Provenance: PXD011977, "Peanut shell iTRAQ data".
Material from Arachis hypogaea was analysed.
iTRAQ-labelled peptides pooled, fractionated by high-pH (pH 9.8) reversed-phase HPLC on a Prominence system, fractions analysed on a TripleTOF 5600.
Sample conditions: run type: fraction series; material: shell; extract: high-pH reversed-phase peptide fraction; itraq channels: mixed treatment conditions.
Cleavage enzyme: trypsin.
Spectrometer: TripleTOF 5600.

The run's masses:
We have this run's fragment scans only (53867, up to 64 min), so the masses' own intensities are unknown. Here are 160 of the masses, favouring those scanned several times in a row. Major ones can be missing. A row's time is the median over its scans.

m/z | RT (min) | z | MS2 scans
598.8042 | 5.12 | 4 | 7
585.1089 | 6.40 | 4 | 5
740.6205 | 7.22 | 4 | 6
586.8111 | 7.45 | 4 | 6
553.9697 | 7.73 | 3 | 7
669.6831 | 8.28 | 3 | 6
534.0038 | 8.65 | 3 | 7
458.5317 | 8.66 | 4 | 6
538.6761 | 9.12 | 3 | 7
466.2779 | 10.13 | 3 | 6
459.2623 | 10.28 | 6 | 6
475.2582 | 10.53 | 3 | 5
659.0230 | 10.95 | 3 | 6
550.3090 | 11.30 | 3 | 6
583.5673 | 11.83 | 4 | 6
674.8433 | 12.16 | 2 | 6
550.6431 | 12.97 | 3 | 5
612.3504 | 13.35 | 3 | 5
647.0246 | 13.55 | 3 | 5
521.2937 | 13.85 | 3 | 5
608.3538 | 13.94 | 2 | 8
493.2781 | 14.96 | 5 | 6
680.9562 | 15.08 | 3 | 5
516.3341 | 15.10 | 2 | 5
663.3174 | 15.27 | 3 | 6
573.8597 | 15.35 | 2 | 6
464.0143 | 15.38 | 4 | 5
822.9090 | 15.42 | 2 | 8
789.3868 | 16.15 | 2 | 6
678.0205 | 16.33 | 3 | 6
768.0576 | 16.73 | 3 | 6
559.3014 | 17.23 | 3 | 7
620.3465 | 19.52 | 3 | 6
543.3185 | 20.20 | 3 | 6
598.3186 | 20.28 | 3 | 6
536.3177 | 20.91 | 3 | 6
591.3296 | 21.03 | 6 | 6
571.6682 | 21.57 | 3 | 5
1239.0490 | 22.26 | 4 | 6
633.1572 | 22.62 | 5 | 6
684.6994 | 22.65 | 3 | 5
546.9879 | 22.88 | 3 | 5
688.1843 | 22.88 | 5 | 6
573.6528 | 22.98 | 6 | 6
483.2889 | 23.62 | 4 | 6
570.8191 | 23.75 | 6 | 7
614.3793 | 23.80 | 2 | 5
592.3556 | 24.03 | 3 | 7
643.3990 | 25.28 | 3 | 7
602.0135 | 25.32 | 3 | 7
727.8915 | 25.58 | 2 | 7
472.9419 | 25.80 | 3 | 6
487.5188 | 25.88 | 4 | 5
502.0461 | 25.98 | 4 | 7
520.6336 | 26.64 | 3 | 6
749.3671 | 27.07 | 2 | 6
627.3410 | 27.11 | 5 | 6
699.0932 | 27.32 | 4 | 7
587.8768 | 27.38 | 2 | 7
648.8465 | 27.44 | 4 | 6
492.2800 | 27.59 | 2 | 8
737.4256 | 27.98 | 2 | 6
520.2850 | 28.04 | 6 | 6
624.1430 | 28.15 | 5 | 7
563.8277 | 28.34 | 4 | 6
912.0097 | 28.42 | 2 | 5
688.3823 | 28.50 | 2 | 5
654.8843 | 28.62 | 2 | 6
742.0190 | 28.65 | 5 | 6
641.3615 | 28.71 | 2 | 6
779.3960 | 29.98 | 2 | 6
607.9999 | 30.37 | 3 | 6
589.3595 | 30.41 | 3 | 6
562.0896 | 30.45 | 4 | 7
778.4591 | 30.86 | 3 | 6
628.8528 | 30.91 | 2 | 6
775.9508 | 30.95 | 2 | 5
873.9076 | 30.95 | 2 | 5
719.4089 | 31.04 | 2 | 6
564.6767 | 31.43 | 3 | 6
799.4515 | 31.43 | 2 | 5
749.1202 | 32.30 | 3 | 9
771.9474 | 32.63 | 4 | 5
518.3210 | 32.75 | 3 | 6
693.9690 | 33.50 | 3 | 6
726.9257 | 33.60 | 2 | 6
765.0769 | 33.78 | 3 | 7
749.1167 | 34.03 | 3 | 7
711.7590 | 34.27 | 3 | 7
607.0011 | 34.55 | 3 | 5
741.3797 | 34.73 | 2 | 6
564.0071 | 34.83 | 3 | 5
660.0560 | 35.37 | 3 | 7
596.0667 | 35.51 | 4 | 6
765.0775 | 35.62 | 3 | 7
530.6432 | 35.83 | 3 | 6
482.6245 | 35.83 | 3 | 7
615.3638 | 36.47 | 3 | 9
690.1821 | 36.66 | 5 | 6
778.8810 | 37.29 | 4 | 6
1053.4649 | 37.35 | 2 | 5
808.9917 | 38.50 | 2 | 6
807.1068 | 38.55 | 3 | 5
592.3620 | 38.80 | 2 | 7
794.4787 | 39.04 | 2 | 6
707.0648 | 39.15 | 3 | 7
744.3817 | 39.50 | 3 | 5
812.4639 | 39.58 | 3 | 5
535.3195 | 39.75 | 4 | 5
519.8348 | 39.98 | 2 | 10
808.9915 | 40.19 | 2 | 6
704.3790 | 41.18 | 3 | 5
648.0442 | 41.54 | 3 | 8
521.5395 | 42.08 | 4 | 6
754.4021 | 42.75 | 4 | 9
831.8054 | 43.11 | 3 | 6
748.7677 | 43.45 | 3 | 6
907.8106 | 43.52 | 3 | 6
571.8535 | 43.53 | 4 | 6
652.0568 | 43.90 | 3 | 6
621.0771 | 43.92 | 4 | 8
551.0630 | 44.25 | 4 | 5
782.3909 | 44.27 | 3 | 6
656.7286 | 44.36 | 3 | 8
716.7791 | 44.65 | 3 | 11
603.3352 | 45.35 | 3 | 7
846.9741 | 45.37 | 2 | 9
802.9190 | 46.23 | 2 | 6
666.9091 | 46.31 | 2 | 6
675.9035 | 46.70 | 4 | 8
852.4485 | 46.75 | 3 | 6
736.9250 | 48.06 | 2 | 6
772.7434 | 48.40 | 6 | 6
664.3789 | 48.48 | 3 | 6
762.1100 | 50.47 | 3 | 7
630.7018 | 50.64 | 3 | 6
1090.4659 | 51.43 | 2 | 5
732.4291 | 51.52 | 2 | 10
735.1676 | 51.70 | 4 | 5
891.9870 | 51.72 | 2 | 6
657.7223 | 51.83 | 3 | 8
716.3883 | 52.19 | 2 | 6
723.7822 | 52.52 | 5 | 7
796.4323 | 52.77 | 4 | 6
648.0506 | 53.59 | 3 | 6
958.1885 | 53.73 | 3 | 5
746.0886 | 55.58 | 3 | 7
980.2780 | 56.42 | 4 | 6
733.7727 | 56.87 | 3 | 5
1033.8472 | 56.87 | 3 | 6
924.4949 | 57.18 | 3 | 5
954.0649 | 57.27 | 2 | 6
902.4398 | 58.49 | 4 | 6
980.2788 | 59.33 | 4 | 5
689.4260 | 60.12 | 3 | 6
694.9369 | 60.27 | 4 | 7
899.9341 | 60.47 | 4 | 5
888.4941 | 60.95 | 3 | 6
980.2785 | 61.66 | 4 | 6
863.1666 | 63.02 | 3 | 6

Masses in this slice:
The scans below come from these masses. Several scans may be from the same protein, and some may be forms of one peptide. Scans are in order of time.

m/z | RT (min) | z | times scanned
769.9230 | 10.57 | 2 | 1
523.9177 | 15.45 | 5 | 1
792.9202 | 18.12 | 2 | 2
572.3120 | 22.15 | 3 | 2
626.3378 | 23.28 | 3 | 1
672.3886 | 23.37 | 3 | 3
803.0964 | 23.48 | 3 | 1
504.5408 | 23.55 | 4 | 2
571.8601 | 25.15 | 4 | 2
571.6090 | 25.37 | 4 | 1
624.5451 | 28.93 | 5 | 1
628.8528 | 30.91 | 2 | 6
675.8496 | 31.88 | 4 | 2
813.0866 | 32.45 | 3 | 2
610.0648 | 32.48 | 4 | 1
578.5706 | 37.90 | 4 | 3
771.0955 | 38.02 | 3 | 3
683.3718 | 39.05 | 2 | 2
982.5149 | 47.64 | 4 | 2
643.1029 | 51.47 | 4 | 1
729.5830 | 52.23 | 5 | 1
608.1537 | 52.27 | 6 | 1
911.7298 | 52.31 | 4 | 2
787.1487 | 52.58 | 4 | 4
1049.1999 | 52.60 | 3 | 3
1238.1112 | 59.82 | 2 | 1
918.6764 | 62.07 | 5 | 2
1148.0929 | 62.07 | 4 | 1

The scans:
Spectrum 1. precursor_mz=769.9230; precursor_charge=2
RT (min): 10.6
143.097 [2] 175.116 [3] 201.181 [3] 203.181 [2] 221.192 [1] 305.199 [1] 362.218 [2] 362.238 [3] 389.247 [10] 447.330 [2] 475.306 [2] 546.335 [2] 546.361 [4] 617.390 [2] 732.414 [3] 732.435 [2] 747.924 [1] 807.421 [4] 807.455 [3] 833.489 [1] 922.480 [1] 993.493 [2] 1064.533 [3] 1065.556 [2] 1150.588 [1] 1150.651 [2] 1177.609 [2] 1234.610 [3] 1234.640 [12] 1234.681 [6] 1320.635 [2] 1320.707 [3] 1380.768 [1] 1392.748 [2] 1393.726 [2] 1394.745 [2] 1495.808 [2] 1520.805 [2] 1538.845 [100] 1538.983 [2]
Plausible peptides:
1) [+304.2054]-GLAADTTTDTIR (almost certain)
Annotation: 175.12 y1; 362.24 b1; 389.25 y3; 447.33 a2; 546.36 b3; 617.39 b4; 732.41 b5; 807.42 y7; 993.49 y9; 1064.53 y10; 1150.59 b9; 1177.61 y11

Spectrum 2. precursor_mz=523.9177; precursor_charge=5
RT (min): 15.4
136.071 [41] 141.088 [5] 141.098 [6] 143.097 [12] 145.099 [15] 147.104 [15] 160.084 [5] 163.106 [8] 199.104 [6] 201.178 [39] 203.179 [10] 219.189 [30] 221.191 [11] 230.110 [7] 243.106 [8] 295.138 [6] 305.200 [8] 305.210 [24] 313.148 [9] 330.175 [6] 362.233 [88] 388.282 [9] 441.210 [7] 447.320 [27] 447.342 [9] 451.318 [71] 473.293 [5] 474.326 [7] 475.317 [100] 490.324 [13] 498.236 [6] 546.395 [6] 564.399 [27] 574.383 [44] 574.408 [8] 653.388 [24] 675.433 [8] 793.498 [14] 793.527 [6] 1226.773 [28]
Plausible peptides:
1) [+304.2054]-GIVYGK[+304.2054]PTNQGVTQLK[+304.2054] (highly likely)
Annotation: 243.11 int NQ; 295.14 int PTN-H2O; 305.21 whole tag; 313.15 int PTN; 362.23 b1; 441.21 int PTNQ; 447.32 a2; 451.32 y1; 475.32 b2; 490.32 int GK[+304.2054]; 546.40 a3; 564.40 y2; 574.38 b3; 653.39 int YGK[+304.2054]; 675.43 y3-NH3; 793.50 y4; 1226.77 b6

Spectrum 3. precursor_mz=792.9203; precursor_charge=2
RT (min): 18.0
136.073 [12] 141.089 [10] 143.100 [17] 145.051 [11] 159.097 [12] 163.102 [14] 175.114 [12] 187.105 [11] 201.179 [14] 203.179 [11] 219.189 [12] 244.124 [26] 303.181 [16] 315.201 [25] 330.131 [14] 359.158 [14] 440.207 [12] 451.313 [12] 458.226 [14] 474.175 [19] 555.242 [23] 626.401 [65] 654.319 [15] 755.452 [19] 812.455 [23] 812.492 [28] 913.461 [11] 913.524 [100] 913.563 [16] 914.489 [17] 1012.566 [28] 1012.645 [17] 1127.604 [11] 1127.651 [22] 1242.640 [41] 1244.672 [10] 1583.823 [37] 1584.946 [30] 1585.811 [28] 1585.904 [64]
Plausible peptides:
1) VSGVDDVTGEPLIQR (almost certain)
Annotation: 187.11 b2; 303.18 y2; 330.13 int VDD; 359.16 int SGVD; 440.21 b5-H2O; 458.23 b5; 555.24 b6-H2O; 626.40 y5; 654.32 b7-H2O; 755.45 y6; 812.46 y7; 913.52 y8; 1012.57 y9; 1127.60 y10; 1242.64 y11

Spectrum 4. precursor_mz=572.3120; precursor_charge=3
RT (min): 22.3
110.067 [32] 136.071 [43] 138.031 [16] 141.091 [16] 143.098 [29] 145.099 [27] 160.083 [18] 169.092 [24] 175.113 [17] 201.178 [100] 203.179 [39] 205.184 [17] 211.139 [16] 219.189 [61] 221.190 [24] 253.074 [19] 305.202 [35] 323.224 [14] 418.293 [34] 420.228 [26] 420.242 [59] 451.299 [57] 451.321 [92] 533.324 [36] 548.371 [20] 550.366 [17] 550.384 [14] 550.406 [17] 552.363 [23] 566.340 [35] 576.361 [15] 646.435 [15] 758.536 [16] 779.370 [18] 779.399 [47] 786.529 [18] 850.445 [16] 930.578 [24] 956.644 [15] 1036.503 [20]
Plausible peptides:
1) [+304.2054]-DLMDAADIDK[+304.2054] (almost certain)
Annotation: 420.24 b1; 451.32 y1; 533.32 b2; 566.34 y2; 779.40 b4; 850.45 b5; 1036.50 b7

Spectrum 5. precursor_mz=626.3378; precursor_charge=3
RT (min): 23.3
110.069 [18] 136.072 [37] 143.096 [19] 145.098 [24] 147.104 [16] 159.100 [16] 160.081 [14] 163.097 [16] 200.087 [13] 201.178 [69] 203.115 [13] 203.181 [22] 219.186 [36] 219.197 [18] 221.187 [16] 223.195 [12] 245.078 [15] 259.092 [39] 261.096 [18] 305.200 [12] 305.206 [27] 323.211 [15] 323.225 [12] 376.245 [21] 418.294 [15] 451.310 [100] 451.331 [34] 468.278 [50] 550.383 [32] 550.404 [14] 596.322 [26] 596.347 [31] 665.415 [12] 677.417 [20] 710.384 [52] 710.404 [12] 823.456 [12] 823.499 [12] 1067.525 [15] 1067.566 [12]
Plausible peptides:
1) [+304.2054]-YQNIEDEMVK[+304.2054] (almost certain)
Annotation: 136.07 imm(Y); 451.31 y1; 468.28 b1; 550.38 y2; 596.32 b2; 710.38 b3; 823.46 b4; 1067.53 b6

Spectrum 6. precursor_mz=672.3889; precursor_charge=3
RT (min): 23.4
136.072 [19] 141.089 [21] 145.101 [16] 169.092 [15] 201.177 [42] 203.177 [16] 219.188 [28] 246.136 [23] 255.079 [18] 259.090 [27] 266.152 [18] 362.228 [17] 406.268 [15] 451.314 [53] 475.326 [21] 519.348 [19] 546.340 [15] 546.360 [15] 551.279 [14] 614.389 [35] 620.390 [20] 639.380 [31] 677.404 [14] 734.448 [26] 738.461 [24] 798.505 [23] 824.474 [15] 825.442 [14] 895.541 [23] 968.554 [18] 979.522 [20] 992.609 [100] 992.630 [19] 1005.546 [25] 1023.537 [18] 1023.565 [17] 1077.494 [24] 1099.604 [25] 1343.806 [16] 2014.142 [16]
Plausible peptides:
1) [+304.2054]-TLTNMGTPPAIYK[+304.2054] (almost certain)
Annotation: 266.15 int PPA; 406.27 b1; 451.31 y1; 519.35 b2; 614.39 y2; 620.39 b3; 734.45 b4; 798.51 y4; 895.54 y5; 992.61 y6; 1005.55 b7-H2O; 1023.54 b7

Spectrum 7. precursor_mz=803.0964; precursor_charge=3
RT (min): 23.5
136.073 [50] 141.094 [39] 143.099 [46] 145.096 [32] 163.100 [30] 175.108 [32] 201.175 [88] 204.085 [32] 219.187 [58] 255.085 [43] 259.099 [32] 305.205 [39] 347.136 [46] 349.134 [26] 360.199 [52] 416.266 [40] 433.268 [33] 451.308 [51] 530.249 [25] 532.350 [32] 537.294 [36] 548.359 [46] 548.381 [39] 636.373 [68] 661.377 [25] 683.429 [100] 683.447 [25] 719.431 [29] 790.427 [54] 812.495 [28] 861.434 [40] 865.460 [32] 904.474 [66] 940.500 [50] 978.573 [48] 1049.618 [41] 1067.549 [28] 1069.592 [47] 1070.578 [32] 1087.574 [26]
Plausible peptides:
1) [+304.2054]-MTVTQLAASGGPGAASATDVAAR (highly likely)
Annotation: 416.27 y4; 537.29 b2; 636.37 b3; 861.43 y9; 865.46 b5; 978.57 b6

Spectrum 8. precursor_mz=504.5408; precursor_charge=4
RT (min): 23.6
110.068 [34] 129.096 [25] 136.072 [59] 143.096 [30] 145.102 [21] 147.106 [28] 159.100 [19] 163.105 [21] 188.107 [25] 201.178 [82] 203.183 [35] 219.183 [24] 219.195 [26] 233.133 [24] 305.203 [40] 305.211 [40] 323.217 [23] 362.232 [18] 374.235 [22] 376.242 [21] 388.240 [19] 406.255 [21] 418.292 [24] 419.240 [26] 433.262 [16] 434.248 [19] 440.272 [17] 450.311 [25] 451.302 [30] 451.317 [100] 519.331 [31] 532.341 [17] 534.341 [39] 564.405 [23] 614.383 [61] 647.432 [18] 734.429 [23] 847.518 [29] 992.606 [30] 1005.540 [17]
The same neutral mass as scan 6, at another charge and at about the same time. Shared peaks include scan 6's y1, y2 and y6.
Plausible peptides:
1) [+304.2054]-TLTNMGTPPAIYK[+304.2054] (highly likely)
Annotation: 305.21 whole tag; 406.26 b1; 451.32 y1; 614.38 y2; 734.43 b4; 992.61 y6; 1005.54 b7-H2O

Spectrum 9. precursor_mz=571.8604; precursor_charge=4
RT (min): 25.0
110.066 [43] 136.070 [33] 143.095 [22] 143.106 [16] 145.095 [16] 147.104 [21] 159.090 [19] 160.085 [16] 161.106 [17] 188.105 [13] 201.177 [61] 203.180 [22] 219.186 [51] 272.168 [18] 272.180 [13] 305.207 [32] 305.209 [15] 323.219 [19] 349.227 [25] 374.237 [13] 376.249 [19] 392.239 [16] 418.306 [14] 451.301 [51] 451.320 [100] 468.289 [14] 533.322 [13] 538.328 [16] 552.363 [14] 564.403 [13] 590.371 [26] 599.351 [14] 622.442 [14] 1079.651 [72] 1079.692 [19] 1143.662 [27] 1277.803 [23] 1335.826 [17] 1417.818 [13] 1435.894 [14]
Plausible peptides:
1) [+304.2054]-K[+304.2054]VQDVVGTVQGIK[+304.2054] as its M+1 isotope (about even)
2) [+304.2054]-LDESIGQLQK[+304.2054]LK[+304.2054] (less likely)
3) [+304.2054]-K[+304.2054]VQDVVGTVQ[+0.9840]GIK[+304.2054] (less likely)
Annotation (top candidate): 451.32 y1; 564.40 y2; 1079.65 b4; 1277.80 b6; 1435.89 b8

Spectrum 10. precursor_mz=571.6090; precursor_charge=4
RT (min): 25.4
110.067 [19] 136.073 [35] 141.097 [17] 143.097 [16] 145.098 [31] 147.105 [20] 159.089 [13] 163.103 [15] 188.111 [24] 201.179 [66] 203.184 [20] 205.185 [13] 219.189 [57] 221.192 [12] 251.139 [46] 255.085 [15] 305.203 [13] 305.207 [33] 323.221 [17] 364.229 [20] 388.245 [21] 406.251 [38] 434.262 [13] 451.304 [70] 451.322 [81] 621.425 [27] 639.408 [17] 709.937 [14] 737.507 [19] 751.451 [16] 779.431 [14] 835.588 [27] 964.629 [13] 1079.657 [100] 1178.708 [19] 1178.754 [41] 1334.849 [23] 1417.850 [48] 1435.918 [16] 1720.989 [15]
Plausible peptides:
1) [+304.2054]-K[+304.2054]VQDVVGTVQGIK[+304.2054] (almost certain)
Annotation: 451.32 y1; 621.43 y3; 639.41 b6^2; 709.94 b8-NH3^2; 737.51 b1; 964.63 b3; 1079.66 b4; 1178.75 b5; 1334.85 b7; 1417.85 b8-H2O

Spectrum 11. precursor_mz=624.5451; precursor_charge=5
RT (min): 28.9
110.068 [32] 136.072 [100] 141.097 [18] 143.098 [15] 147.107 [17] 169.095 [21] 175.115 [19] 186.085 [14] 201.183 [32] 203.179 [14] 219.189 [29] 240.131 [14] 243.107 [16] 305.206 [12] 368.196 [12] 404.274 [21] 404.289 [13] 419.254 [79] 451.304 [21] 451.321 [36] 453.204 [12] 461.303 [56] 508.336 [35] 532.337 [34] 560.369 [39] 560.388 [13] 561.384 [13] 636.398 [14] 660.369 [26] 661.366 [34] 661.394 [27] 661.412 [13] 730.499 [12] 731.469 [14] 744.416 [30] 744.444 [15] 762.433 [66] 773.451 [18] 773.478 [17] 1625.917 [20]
Plausible peptides:
1) [+304.2054]-NIETVQGANVYPAAQQMLIHQGK[+304.2054] (highly likely)
Annotation: 243.11 int GAN; 419.25 b1; 451.32 y1; 508.34 y2; 532.34 b2; 636.40 y3; 661.39 b3; 744.42 b4-H2O; 762.43 b4; 773.45 y4; 1625.92 y12

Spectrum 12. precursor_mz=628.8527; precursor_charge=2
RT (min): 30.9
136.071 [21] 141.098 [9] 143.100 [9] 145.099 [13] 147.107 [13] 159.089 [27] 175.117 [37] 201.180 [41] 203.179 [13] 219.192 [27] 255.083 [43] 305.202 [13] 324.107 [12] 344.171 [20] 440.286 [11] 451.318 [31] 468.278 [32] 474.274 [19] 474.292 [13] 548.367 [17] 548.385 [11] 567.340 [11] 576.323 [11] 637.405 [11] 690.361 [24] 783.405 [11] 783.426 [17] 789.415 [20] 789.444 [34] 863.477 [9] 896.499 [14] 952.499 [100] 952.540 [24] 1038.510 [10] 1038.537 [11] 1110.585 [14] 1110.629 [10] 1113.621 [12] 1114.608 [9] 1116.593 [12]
Plausible peptides:
1) [+304.2054]-YVSELWR (almost certain)
Annotation: 159.09 imm(W); 175.12 y1; 344.17 y2-NH3; 440.29 a1; 468.28 b1; 474.27 y3; 567.34 b2; 690.36 y5; 783.43 b4; 789.42 y6; 896.50 b5

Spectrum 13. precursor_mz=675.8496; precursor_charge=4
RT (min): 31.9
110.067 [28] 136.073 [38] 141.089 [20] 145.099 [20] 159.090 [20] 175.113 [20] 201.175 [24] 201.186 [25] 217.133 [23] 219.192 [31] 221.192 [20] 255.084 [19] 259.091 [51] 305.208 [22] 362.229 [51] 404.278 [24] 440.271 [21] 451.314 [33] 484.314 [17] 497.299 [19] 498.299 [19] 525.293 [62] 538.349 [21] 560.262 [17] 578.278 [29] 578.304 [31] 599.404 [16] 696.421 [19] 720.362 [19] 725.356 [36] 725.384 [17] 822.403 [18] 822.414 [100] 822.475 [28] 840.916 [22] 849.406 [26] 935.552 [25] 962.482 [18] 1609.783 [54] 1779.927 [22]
Plausible peptides:
1) [+304.2054]-GYPSLIYSGDHDAVVPFSSTQR (highly likely)
Annotation: 136.07 imm(Y); 362.23 b1; 497.30 a2; 525.29 b2; 578.28 y5; 725.36 y6; 822.41 y7; 822.48 b5; 840.92 b13^2; 935.55 b6; 1609.78 b12

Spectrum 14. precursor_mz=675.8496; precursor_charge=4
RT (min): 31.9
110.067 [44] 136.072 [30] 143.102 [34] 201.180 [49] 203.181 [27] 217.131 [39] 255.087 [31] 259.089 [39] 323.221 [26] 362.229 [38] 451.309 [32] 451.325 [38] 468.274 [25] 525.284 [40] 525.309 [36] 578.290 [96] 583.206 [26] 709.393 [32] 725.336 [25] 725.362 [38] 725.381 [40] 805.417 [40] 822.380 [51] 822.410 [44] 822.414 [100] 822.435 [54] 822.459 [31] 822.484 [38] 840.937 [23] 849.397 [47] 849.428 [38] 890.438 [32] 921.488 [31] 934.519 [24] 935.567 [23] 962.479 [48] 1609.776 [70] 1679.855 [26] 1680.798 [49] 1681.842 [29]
The same precursor as scan 13 and at about the same time. Shared peaks include that scan's b1, b5, b6, b12, y5, y6 and y7.
Plausible peptides:
1) [+304.2054]-GYPSLIYSGDHDAVVPFSSTQR (highly likely)
Annotation: 362.23 b1; 578.29 y5; 709.39 b4; 725.36 y6; 822.41 y7; 822.46 b5; 890.44 b14^2; 921.49 y8; 935.57 b6; 1609.78 b12; 1680.80 b13

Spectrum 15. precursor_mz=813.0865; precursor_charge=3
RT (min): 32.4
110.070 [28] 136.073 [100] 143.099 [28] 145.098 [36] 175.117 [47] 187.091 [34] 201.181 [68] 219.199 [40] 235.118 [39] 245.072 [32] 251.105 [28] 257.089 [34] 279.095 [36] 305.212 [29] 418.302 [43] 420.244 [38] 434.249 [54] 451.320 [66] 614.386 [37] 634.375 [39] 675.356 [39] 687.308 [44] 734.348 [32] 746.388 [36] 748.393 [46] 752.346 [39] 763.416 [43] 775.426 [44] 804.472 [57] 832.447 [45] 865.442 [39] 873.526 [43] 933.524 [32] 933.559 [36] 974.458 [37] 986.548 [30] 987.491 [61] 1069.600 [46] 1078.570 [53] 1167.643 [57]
Plausible peptides:
1) [+304.2054]-DMNSLYQNPHEAQLLFGR (highly likely)
Annotation: 110.07 imm(H); 175.12 y1; 305.21 whole tag; 420.24 b1; 734.35 b4-H2O; 752.35 b4; 804.47 y7; 865.44 b5; 933.52 y8; 1167.64 y10

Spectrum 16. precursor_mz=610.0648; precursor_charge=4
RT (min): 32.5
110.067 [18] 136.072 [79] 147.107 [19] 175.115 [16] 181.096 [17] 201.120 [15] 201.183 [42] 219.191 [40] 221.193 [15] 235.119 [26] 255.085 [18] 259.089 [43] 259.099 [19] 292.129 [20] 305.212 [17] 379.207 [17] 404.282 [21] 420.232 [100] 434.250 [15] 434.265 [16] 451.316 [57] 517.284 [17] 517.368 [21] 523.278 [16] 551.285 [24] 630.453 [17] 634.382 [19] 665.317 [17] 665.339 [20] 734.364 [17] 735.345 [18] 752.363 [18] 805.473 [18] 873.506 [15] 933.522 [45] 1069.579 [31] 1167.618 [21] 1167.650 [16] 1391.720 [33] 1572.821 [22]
Same neutral mass as scan 15, at another charge and at about the same time. The peaks in common include scan 15's b4, y8 and y10.
Plausible peptides:
1) [+304.2054]-DMNSLYQNPHEAQLLFGR (highly likely)
Annotation: 305.21 whole tag; 379.21 y3; 420.23 b1; 523.28 a2; 551.29 b2; 665.32 b3; 752.36 b4; 933.52 y8; 1167.62 y10; 1391.72 y12-H2O; 1572.82 y13

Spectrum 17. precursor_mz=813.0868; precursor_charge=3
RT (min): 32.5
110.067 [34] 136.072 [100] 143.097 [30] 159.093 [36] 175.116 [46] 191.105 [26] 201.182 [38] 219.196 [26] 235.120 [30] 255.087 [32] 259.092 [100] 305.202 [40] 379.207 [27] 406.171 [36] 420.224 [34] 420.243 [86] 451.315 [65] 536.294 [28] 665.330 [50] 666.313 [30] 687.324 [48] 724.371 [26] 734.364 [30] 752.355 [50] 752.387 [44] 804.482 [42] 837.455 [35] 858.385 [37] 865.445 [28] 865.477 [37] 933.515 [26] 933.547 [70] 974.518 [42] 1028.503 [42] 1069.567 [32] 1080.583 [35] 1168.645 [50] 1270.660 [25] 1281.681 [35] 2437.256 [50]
The same precursor as scan 15 and at about the same time. Shared peaks include that scan's b1, b4, b5, y1, y7 and y8.
Plausible peptides:
1) [+304.2054]-DMNSLYQNPHEAQLLFGR (almost certain)
Annotation: 175.12 y1; 379.21 y3; 406.17 int YQN; 420.24 b1; 665.33 b3; 752.36 b4; 804.48 y7; 865.45 b5; 933.52 y8; 1028.50 b6; 1281.68 y11

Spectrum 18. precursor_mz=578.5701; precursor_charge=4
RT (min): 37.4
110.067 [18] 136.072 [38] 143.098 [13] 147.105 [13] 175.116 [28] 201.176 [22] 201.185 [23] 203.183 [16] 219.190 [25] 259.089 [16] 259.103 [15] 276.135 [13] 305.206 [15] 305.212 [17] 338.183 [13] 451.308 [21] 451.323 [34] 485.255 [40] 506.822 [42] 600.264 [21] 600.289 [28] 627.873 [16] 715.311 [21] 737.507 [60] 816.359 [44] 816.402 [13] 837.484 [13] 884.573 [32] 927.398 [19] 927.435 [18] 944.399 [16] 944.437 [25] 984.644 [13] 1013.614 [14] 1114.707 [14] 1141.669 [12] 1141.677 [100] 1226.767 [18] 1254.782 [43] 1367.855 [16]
Plausible peptides:
1) [+304.2054]-K[+304.2054]FQELLQTDDFYR (almost certain)
Annotation: 175.12 y1; 276.14 int FQ; 305.21 whole tag; 338.18 y2; 485.26 y3; 506.82 b3^2; 600.29 y4; 715.31 y5; 737.51 b1; 816.36 y6; 884.57 b2; 927.40 y7-NH3; 944.40 y7; 984.64 a3; 1141.68 b4; 1226.77 a5; 1254.78 b5; 1367.86 b6

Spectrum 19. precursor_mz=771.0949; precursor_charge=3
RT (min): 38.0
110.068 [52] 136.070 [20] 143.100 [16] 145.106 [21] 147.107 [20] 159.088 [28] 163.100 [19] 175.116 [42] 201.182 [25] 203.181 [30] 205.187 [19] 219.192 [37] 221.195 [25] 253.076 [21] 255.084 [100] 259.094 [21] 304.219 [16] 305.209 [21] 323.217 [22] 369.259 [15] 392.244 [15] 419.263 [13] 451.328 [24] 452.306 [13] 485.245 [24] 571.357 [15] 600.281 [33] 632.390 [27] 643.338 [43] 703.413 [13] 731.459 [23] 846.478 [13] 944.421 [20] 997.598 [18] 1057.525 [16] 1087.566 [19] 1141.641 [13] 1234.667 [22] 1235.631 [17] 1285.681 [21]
Same neutral mass as scan 18, in a different charge state. Recurring here: that scan's y1, y3 and y4.
Plausible peptides:
1) [+304.2054]-K[+304.2054]FQELLQTDDFYR (highly likely)
Annotation: 175.12 y1; 369.26 b1^2; 485.25 y3; 600.28 y4; 944.42 y7

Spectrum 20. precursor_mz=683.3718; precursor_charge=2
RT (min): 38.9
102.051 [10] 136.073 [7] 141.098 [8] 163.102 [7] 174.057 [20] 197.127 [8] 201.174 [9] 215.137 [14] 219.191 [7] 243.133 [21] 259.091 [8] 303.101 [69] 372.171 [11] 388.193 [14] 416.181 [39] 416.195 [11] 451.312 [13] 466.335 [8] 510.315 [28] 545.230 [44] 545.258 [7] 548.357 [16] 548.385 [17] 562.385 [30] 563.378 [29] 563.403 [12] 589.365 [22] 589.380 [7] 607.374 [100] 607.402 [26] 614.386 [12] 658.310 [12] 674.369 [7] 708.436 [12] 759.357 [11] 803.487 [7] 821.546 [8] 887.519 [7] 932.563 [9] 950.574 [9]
Plausible peptides:
1) [+42.0106]-MEIEAADLK[+304.2054] (about even)
Annotation: 174.06 b1; 303.10 b2; 372.17 int EIE; 388.19 a3; 416.18 b3; 451.31 y1; 545.23 b4; 803.49 y5-H2O

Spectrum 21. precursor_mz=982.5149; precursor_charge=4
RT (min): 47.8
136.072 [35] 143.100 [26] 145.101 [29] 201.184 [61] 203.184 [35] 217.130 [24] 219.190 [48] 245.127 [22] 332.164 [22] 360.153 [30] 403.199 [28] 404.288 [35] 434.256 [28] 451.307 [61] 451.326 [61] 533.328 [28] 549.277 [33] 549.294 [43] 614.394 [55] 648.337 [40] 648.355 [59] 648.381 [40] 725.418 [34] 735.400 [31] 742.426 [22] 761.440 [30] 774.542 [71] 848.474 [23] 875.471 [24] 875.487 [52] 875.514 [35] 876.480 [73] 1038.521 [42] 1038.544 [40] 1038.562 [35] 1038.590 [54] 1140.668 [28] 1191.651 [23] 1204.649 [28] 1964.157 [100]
Plausible peptides:
1) [+304.2054]-VEDLNYPSFAVPFDTSSGIGGGSNAPTTVQYK[+304.2054] (highly likely)
Annotation: 332.16 int PSF; 403.20 int PSFA; 404.29 b1; 451.33 y1; 533.33 b2; 614.39 y2; 648.36 b3; 725.42 y3-NH3; 735.40 y11^2; 742.43 y3; 761.44 b4; 875.47 b5; 1038.54 b6; 1140.67 y7

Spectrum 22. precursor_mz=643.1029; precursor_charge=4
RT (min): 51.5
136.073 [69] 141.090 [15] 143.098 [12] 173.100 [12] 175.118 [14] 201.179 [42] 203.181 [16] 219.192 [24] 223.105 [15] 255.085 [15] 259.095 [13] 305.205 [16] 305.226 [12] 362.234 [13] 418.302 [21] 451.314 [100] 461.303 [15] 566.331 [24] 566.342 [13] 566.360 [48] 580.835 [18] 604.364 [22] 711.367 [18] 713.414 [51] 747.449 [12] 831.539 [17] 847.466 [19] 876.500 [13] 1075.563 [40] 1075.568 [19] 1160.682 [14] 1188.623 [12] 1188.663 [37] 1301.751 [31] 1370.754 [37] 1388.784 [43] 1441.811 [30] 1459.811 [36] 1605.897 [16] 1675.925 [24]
Plausible peptides:
1) [+304.2054]-LEREENLLSAFSYFDK[+304.2054] (almost certain)
Annotation: 136.07 imm(Y); 259.10 int EE; 418.30 b1; 451.31 y1; 566.34 y2; 713.41 y3; 847.47 b12^2; 876.50 y4; 1075.57 b6; 1188.66 b7; 1301.75 b8; 1370.75 b9-H2O; 1388.78 b9; 1441.81 b10-H2O; 1459.81 b10; 1675.93 b12-H2O

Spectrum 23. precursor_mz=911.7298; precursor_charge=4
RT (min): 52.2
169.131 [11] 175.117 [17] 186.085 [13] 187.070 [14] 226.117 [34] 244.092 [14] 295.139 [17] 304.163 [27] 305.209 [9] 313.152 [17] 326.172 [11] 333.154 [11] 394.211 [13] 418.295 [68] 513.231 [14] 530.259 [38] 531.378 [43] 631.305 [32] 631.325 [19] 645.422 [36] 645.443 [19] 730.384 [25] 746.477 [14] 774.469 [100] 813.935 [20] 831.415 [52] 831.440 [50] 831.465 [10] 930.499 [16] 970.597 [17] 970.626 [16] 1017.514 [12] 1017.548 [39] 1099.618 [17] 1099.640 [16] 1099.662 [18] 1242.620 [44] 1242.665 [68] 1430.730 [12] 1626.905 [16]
Plausible peptides:
1) [+304.2054]-LINEPVEGGEGNLFGQLAAGMPQSVTVTPEER (highly likely)
Annotation: 175.12 y1; 186.09 int GQ; 187.07 int EG; 226.12 int PQ; 244.09 int NE; 295.14 int PQS-H2O; 304.16 y2; 313.15 int PQS; 326.17 int EPV; 333.15 int FGQ; 418.30 b1; 513.23 y4-NH3; 530.26 y4; 531.38 b2; 631.31 y5; 645.42 b3; 730.38 y6; 746.48 a4; 774.47 b4; 831.42 y7; 930.50 y8; 970.60 b6; 1017.51 y9; 1099.64 b7; 1242.62 y11

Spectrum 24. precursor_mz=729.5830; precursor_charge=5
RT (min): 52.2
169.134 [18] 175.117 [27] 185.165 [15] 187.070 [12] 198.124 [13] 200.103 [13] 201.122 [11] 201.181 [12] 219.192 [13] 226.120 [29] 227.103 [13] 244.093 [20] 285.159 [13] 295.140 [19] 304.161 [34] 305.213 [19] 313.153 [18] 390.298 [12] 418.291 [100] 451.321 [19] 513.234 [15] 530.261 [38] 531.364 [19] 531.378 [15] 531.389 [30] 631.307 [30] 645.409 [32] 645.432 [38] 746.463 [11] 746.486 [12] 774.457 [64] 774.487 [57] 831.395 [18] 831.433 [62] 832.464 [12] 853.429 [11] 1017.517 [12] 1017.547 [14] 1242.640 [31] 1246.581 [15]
The same neutral mass as scan 23, at another charge and at about the same time. Shared peaks include that scan's b4, y1, y2, y4, y5, y7, y9 and y11.
Plausible peptides:
1) [+304.2054]-LINEPVEGGEGNLFGQLAAGMPQSVTVTPEER (highly likely)
Annotation: 175.12 y1; 187.07 int EG; 198.12 int PQ-CO; 200.10 int AAG; 201.12 int VT; 226.12 int PQ; 227.10 int EP; 244.09 int NE; 295.14 int PQS-H2O; 304.16 y2; 305.21 whole tag; 313.15 int PQS; 390.30 a1; 418.29 b1; 513.23 y4-NH3; 530.26 y4; 531.38 b2; 631.31 y5; 645.43 b3; 774.46 b4; 831.43 y7; 1017.52 y9; 1242.64 y11

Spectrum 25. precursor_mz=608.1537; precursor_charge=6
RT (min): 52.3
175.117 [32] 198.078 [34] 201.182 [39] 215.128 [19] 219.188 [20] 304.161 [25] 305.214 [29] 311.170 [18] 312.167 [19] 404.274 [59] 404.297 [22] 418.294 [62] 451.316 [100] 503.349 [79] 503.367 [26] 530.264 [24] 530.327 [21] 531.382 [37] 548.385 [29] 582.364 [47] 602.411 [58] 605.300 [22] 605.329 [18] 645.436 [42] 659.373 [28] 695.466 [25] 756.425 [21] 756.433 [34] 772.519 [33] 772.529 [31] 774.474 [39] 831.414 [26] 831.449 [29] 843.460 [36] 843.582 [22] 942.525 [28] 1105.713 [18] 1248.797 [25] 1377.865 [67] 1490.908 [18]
The same neutral mass as scan 24, at another charge and at about the same time. The peaks in common include scan 24's b1, b2, b3, b4, y1, y2, y4 and y7.
Plausible peptides:
1) [+304.2054]-LINEPVEGGEGNLFGQLAAGMPQSVTVTPEER (highly likely)
Annotation: 175.12 y1; 304.16 y2; 305.21 whole tag; 418.29 b1; 530.26 y4; 531.38 b2; 605.30 parent-NH3^6; 645.44 b3; 774.47 b4; 831.41 y7
Probable co-eluting peptide: [+304.2054]-K[+304.2054]LGLIDEIVSPEELLR (4+), giving 530.33 y4; 659.37 y5; 756.43 y6; 843.46 y7; 942.53 y8

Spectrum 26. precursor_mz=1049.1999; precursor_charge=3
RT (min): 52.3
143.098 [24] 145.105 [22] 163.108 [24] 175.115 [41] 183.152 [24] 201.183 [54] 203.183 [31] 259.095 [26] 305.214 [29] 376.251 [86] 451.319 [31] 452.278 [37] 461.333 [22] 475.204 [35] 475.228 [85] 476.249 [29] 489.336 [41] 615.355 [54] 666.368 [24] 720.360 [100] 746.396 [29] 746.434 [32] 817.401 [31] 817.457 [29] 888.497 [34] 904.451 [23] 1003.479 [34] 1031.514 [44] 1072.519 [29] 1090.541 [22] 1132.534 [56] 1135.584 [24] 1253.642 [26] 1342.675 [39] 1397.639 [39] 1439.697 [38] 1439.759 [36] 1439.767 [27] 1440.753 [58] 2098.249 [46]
Plausible peptides:
1) [+304.2054]-FYMAADSYSGIPVPPITQEIADGNER (highly likely)
Annotation: 175.12 y1; 305.21 whole tag; 452.28 b1; 475.23 y4; 615.36 b2; 720.36 y13^2; 746.40 b3; 1003.48 b6; 1072.52 b7-H2O; 1132.53 y10; 1342.68 y12; 1397.64 b10; 1439.70 y13

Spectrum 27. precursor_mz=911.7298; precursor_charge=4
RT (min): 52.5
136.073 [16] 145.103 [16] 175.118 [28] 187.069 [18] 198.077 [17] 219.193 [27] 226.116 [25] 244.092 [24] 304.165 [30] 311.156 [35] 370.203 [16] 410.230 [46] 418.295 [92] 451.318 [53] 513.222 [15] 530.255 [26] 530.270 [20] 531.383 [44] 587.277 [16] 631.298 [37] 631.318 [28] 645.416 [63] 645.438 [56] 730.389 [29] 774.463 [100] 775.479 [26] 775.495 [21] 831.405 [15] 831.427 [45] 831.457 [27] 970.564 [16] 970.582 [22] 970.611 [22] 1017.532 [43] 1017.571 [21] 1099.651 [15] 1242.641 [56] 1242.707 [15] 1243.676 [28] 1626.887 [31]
Same precursor as scan 23 and at about the same time. Shared peaks include that scan's b7, y1, y2, y4, y5, y7, y9 and y11.
Plausible peptides:
1) [+304.2054]-LINEPVEGGEGNLFGQLAAGMPQSVTVTPEER (highly likely)
Annotation: 175.12 y1; 244.09 int NE; 304.17 y2; 418.30 b1; 513.22 y4-NH3; 530.26 y4; 531.38 b2; 631.30 y5; 645.42 b3; 774.46 b4; 831.43 y7; 970.58 b6; 1017.53 y9; 1099.65 b7; 1242.64 y11; 1626.89 b13

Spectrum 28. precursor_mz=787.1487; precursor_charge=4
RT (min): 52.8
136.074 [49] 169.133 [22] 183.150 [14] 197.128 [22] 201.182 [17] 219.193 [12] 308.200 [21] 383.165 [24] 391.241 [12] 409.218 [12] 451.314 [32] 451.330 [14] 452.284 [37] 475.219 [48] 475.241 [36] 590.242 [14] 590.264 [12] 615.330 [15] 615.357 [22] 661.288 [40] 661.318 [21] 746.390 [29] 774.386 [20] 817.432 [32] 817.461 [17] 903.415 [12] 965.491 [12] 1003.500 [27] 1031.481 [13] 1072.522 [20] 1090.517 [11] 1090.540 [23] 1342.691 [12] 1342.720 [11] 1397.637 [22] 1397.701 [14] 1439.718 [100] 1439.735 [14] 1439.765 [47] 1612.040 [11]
The same neutral mass as scan 26, in a different charge state. Shared peaks include that scan's b1, b2, b3, b6, b10, y4 and y13.
Plausible peptides:
1) [+304.2054]-FYMAADSYSGIPVPPITQEIADGNER (almost certain)
Annotation: 136.07 imm(Y); 169.13 int PV-CO; 197.13 int PV; 308.20 int PPI; 452.28 b1; 475.22 y4; 590.24 y5; 615.36 b2; 661.29 y6; 746.39 b3; 774.39 y7; 817.43 b4; 903.42 y8; 1003.50 b6; 1031.48 y9; 1072.52 b7-H2O; 1090.52 b7; 1397.64 b10; 1439.72 y13

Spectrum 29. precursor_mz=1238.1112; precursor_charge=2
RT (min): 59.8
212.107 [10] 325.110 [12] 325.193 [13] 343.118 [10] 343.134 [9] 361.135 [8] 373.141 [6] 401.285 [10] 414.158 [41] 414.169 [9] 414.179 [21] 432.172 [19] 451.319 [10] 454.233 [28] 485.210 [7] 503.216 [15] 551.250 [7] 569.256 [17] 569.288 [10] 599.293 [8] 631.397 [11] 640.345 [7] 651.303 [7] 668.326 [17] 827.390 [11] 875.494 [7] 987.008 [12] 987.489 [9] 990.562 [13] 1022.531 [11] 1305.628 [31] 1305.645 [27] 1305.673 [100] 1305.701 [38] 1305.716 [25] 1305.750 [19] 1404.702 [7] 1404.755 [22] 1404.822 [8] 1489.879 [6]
Plausible peptides:
1) [+42.0106]-GSSSAAPNLEDVPSMDLMTELLR (highly likely)
Annotation: 361.14 b4; 401.29 y3; 414.16 b5-H2O; 432.17 b5; 454.23 int PNLE; 503.22 b6; 569.26 int PNLED; 668.33 int PNLEDV; 827.39 b9; 875.49 y7; 987.01 y17^2; 1305.65 y11; 1404.70 y12

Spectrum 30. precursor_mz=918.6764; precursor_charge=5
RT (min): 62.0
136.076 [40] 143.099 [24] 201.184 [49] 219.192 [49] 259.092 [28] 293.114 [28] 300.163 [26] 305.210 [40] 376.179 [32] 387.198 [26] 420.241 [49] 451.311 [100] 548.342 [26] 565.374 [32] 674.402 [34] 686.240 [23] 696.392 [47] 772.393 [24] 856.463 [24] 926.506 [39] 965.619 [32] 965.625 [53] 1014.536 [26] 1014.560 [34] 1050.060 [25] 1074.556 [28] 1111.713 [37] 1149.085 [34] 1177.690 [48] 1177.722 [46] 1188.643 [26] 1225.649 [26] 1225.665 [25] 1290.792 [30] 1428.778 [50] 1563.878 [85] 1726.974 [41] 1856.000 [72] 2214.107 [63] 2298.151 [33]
Plausible peptides:
1) [+304.2054]-DK[+304.2054]LPDIGSEYEGDADTVSDAVEFVLQNFTEMNK[+304.2054] (highly likely)
Annotation: 136.08 imm(Y); 293.11 int EY; 420.24 b1; 451.31 y1; 548.34 y2-NH3; 674.40 b7^2; 696.39 y3; 926.51 y5; 965.63 b3; 1014.54 b13^2; 1050.06 b14^2; 1149.09 b16-H2O^2; 1177.69 b5; 1290.79 b6; 1563.88 b9; 1726.97 b10; 1856.00 b11; 2214.11 b15; 2298.15 b16-NH3

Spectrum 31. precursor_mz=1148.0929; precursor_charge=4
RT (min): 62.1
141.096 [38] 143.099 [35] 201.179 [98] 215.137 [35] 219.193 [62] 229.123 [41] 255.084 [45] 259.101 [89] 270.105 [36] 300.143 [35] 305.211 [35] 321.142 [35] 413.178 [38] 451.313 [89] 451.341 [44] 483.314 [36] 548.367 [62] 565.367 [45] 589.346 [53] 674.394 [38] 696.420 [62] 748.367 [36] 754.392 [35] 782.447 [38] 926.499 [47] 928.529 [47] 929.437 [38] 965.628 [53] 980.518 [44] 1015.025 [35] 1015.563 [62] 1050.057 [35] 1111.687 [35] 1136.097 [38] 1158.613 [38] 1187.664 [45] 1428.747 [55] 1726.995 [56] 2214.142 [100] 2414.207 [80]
The same neutral mass as scan 30, at another charge and at about the same time. The peaks in common include that scan's b3, b14^2, b15, y1 and y5.
Plausible peptides:
1) [+304.2054]-DK[+304.2054]LPDIGSEYEGDADTVSDAVEFVLQNFTEMNK[+304.2054] (highly likely)
Annotation: 305.21 whole tag; 451.31 y1; 483.31 b3^2; 565.37 y2; 589.35 b5^2; 782.45 b9^2; 926.50 y5; 965.63 b3; 1050.06 b14^2; 1428.75 y9; 2214.14 b15; 2414.21 b17

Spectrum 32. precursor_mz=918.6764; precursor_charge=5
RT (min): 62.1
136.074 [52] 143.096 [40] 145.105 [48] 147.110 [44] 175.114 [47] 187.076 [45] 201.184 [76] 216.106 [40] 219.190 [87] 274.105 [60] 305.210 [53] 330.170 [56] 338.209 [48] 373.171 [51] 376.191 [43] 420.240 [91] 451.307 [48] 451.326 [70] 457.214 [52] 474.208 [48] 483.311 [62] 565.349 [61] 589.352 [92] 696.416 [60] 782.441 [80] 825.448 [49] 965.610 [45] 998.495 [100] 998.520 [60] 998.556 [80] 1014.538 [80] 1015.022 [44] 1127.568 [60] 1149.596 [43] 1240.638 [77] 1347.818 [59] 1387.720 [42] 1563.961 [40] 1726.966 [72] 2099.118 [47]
The same precursor as scan 30 and at about the same time. Shared peaks include scan 30's b1, b3, b10 and b13^2.
Plausible peptides:
1) [+304.2054]-DK[+304.2054]LPDIGSEYEGDADTVSDAVEFVLQNFTEMNK[+304.2054] (highly likely)
Annotation: 136.07 imm(Y); 274.11 int GSE; 373.17 int DIGS; 376.19 int VEF; 420.24 b1; 451.33 y1; 483.31 b3^2; 589.35 b5^2; 782.44 b9^2; 825.45 y4; 965.61 b3; 1014.54 b13^2; 1347.82 b7; 1726.97 b10

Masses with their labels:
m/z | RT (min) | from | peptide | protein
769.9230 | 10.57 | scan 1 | [+304.2054]-GLAADTTTDTIR | RRM domain-containing protein (A0A444ZWB2)
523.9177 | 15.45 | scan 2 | [+304.2054]-GIVYGK[+304.2054]PTNQGVTQLK[+304.2054] | Ribosomal protein L15 (A0A444Z8Q2)
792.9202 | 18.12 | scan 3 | VSGVDDVTGEPLIQR | adenylate kinase (A0A445ER63)
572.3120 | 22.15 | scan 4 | [+304.2054]-DLMDAADIDK[+304.2054] | non-specific serine/threonine protein kinase (A0A445DT14)
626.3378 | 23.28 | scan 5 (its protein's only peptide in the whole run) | [+304.2054]-YQNIEDEMVK[+304.2054] | Protein kinase domain-containing protein (A0A445C673) (rests on one peptide)
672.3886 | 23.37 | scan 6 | [+304.2054]-TLTNMGTPPAIYK[+304.2054] | Subtilisin-like protease SBT1.7 (A0A445BUN6)
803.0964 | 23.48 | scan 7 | [+304.2054]-MTVTQLAASGGPGAASATDVAAR | RRM domain-containing protein (A0A444ZWB2)
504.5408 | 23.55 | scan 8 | [+304.2054]-TLTNMGTPPAIYK[+304.2054] | Subtilisin-like protease SBT1.7 (A0A445BUN6)
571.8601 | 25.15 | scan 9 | [+304.2054]-K[+304.2054]VQDVVGTVQGIK[+304.2054] as its M+1 isotope (only a guess) | AIG1-type G domain-containing protein (A0A445EC73), if the peptide is right
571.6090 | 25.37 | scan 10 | [+304.2054]-K[+304.2054]VQDVVGTVQGIK[+304.2054] | AIG1-type G domain-containing protein (A0A445EC73)
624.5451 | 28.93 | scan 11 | [+304.2054]-NIETVQGANVYPAAQQMLIHQGK[+304.2054] | Ubiquitin receptor RAD23 (A0A445BEN5)
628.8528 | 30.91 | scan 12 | [+304.2054]-YVSELWR | Ribosomal protein L15 (A0A444Z8Q2)
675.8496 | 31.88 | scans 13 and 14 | [+304.2054]-GYPSLIYSGDHDAVVPFSSTQR | Serine carboxypeptidase-like (A0A445EBI8)
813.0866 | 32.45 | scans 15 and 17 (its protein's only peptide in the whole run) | [+304.2054]-DMNSLYQNPHEAQLLFGR | DEAD-box ATP-dependent RNA helicase 21 (A0A445AYA8) (rests on one peptide)
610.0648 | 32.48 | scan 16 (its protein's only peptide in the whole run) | [+304.2054]-DMNSLYQNPHEAQLLFGR | DEAD-box ATP-dependent RNA helicase 21 (A0A445AYA8) (rests on one peptide)
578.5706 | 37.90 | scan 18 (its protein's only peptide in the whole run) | [+304.2054]-K[+304.2054]FQELLQTDDFYR | ER membrane protein complex subunit 10 (A0A444ZQW5) (rests on one peptide)
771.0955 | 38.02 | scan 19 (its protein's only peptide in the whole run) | [+304.2054]-K[+304.2054]FQELLQTDDFYR | ER membrane protein complex subunit 10 (A0A444ZQW5) (rests on one peptide)
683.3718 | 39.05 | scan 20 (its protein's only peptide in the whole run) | [+42.0106]-MEIEAADLK[+304.2054] (only a guess) | Uncharacterized protein (A0A445DTA6), if the peptide is right (rests on one peptide)
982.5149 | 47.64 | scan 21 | [+304.2054]-VEDLNYPSFAVPFDTSSGIGGGSNAPTTVQYK[+304.2054] | Subtilisin-like protease SBT1.7 (A0A445BUN6)
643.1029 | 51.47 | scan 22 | [+304.2054]-LEREENLLSAFSYFDK[+304.2054] | non-specific serine/threonine protein kinase (A0A445DT14)
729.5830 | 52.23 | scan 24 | [+304.2054]-LINEPVEGGEGNLFGQLAAGMPQSVTVTPEER | Ubiquitin receptor RAD23 (A0A445BEN5)
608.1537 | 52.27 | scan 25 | [+304.2054]-LINEPVEGGEGNLFGQLAAGMPQSVTVTPEER | Ubiquitin receptor RAD23 (A0A445BEN5)
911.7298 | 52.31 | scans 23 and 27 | [+304.2054]-LINEPVEGGEGNLFGQLAAGMPQSVTVTPEER | Ubiquitin receptor RAD23 (A0A445BEN5)
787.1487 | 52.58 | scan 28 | [+304.2054]-FYMAADSYSGIPVPPITQEIADGNER | Serine carboxypeptidase-like (A0A445EBI8)
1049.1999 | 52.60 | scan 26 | [+304.2054]-FYMAADSYSGIPVPPITQEIADGNER | Serine carboxypeptidase-like (A0A445EBI8)
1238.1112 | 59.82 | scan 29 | [+42.0106]-GSSSAAPNLEDVPSMDLMTELLR | adenylate kinase (A0A445ER63)
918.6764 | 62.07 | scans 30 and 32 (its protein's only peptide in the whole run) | [+304.2054]-DK[+304.2054]LPDIGSEYEGDADTVSDAVEFVLQNFTEMNK[+304.2054] | Vacuolar protein sorting-associated protein 35 (A0A444WUN3) (rests on one peptide)
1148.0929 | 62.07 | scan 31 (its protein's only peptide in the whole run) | [+304.2054]-DK[+304.2054]LPDIGSEYEGDADTVSDAVEFVLQNFTEMNK[+304.2054] | Vacuolar protein sorting-associated protein 35 (A0A444WUN3) (rests on one peptide)

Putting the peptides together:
- Scans 1 and 7: 2 peptides of RRM domain-containing protein (Ahy_B03g063115, A0A444ZWB2). These scans cover residues 81-92 and 144-166 of its 454 residues.
- Scans 2 and 12: 2 peptides of Ribosomal protein L15 (Ahy_B05g078978, A0A444Z8Q2). These scans cover residues 10-16 and 82-97 of its 208 residues.
- Scans 3 and 29: 2 peptides of adenylate kinase (Ahy_A01g002415, A0A445ER63). These scans cover residues 2-24 and 179-193 of its 247 residues.
- Scans 4 and 22: 2 peptides of non-specific serine/threonine protein kinase (Ahy_A03g012312, A0A445DT14). These scans cover residues 372-381 and 400-415 of its 501 residues.
- Scans 6, 8 and 21: 2 peptides of Subtilisin-like protease SBT1.7 (Ahy_A08g038924, A0A445BUN6). These scans cover residues 657-688 and 690-702 of its 769 residues.
- Scans 11, 23, 24, 25 and 27: 2 peptides of Ubiquitin receptor RAD23 (Ahy_A09g042019, A0A445BEN5). These scans cover residues 29-51 and 342-373 of its 417 residues.
- Scans 13, 14, 26 and 28: 2 peptides of Serine carboxypeptidase-like (Ahy_A02g007121, A0A445EBI8). These scans cover residues 179-204 and 382-403 of its 469 residues.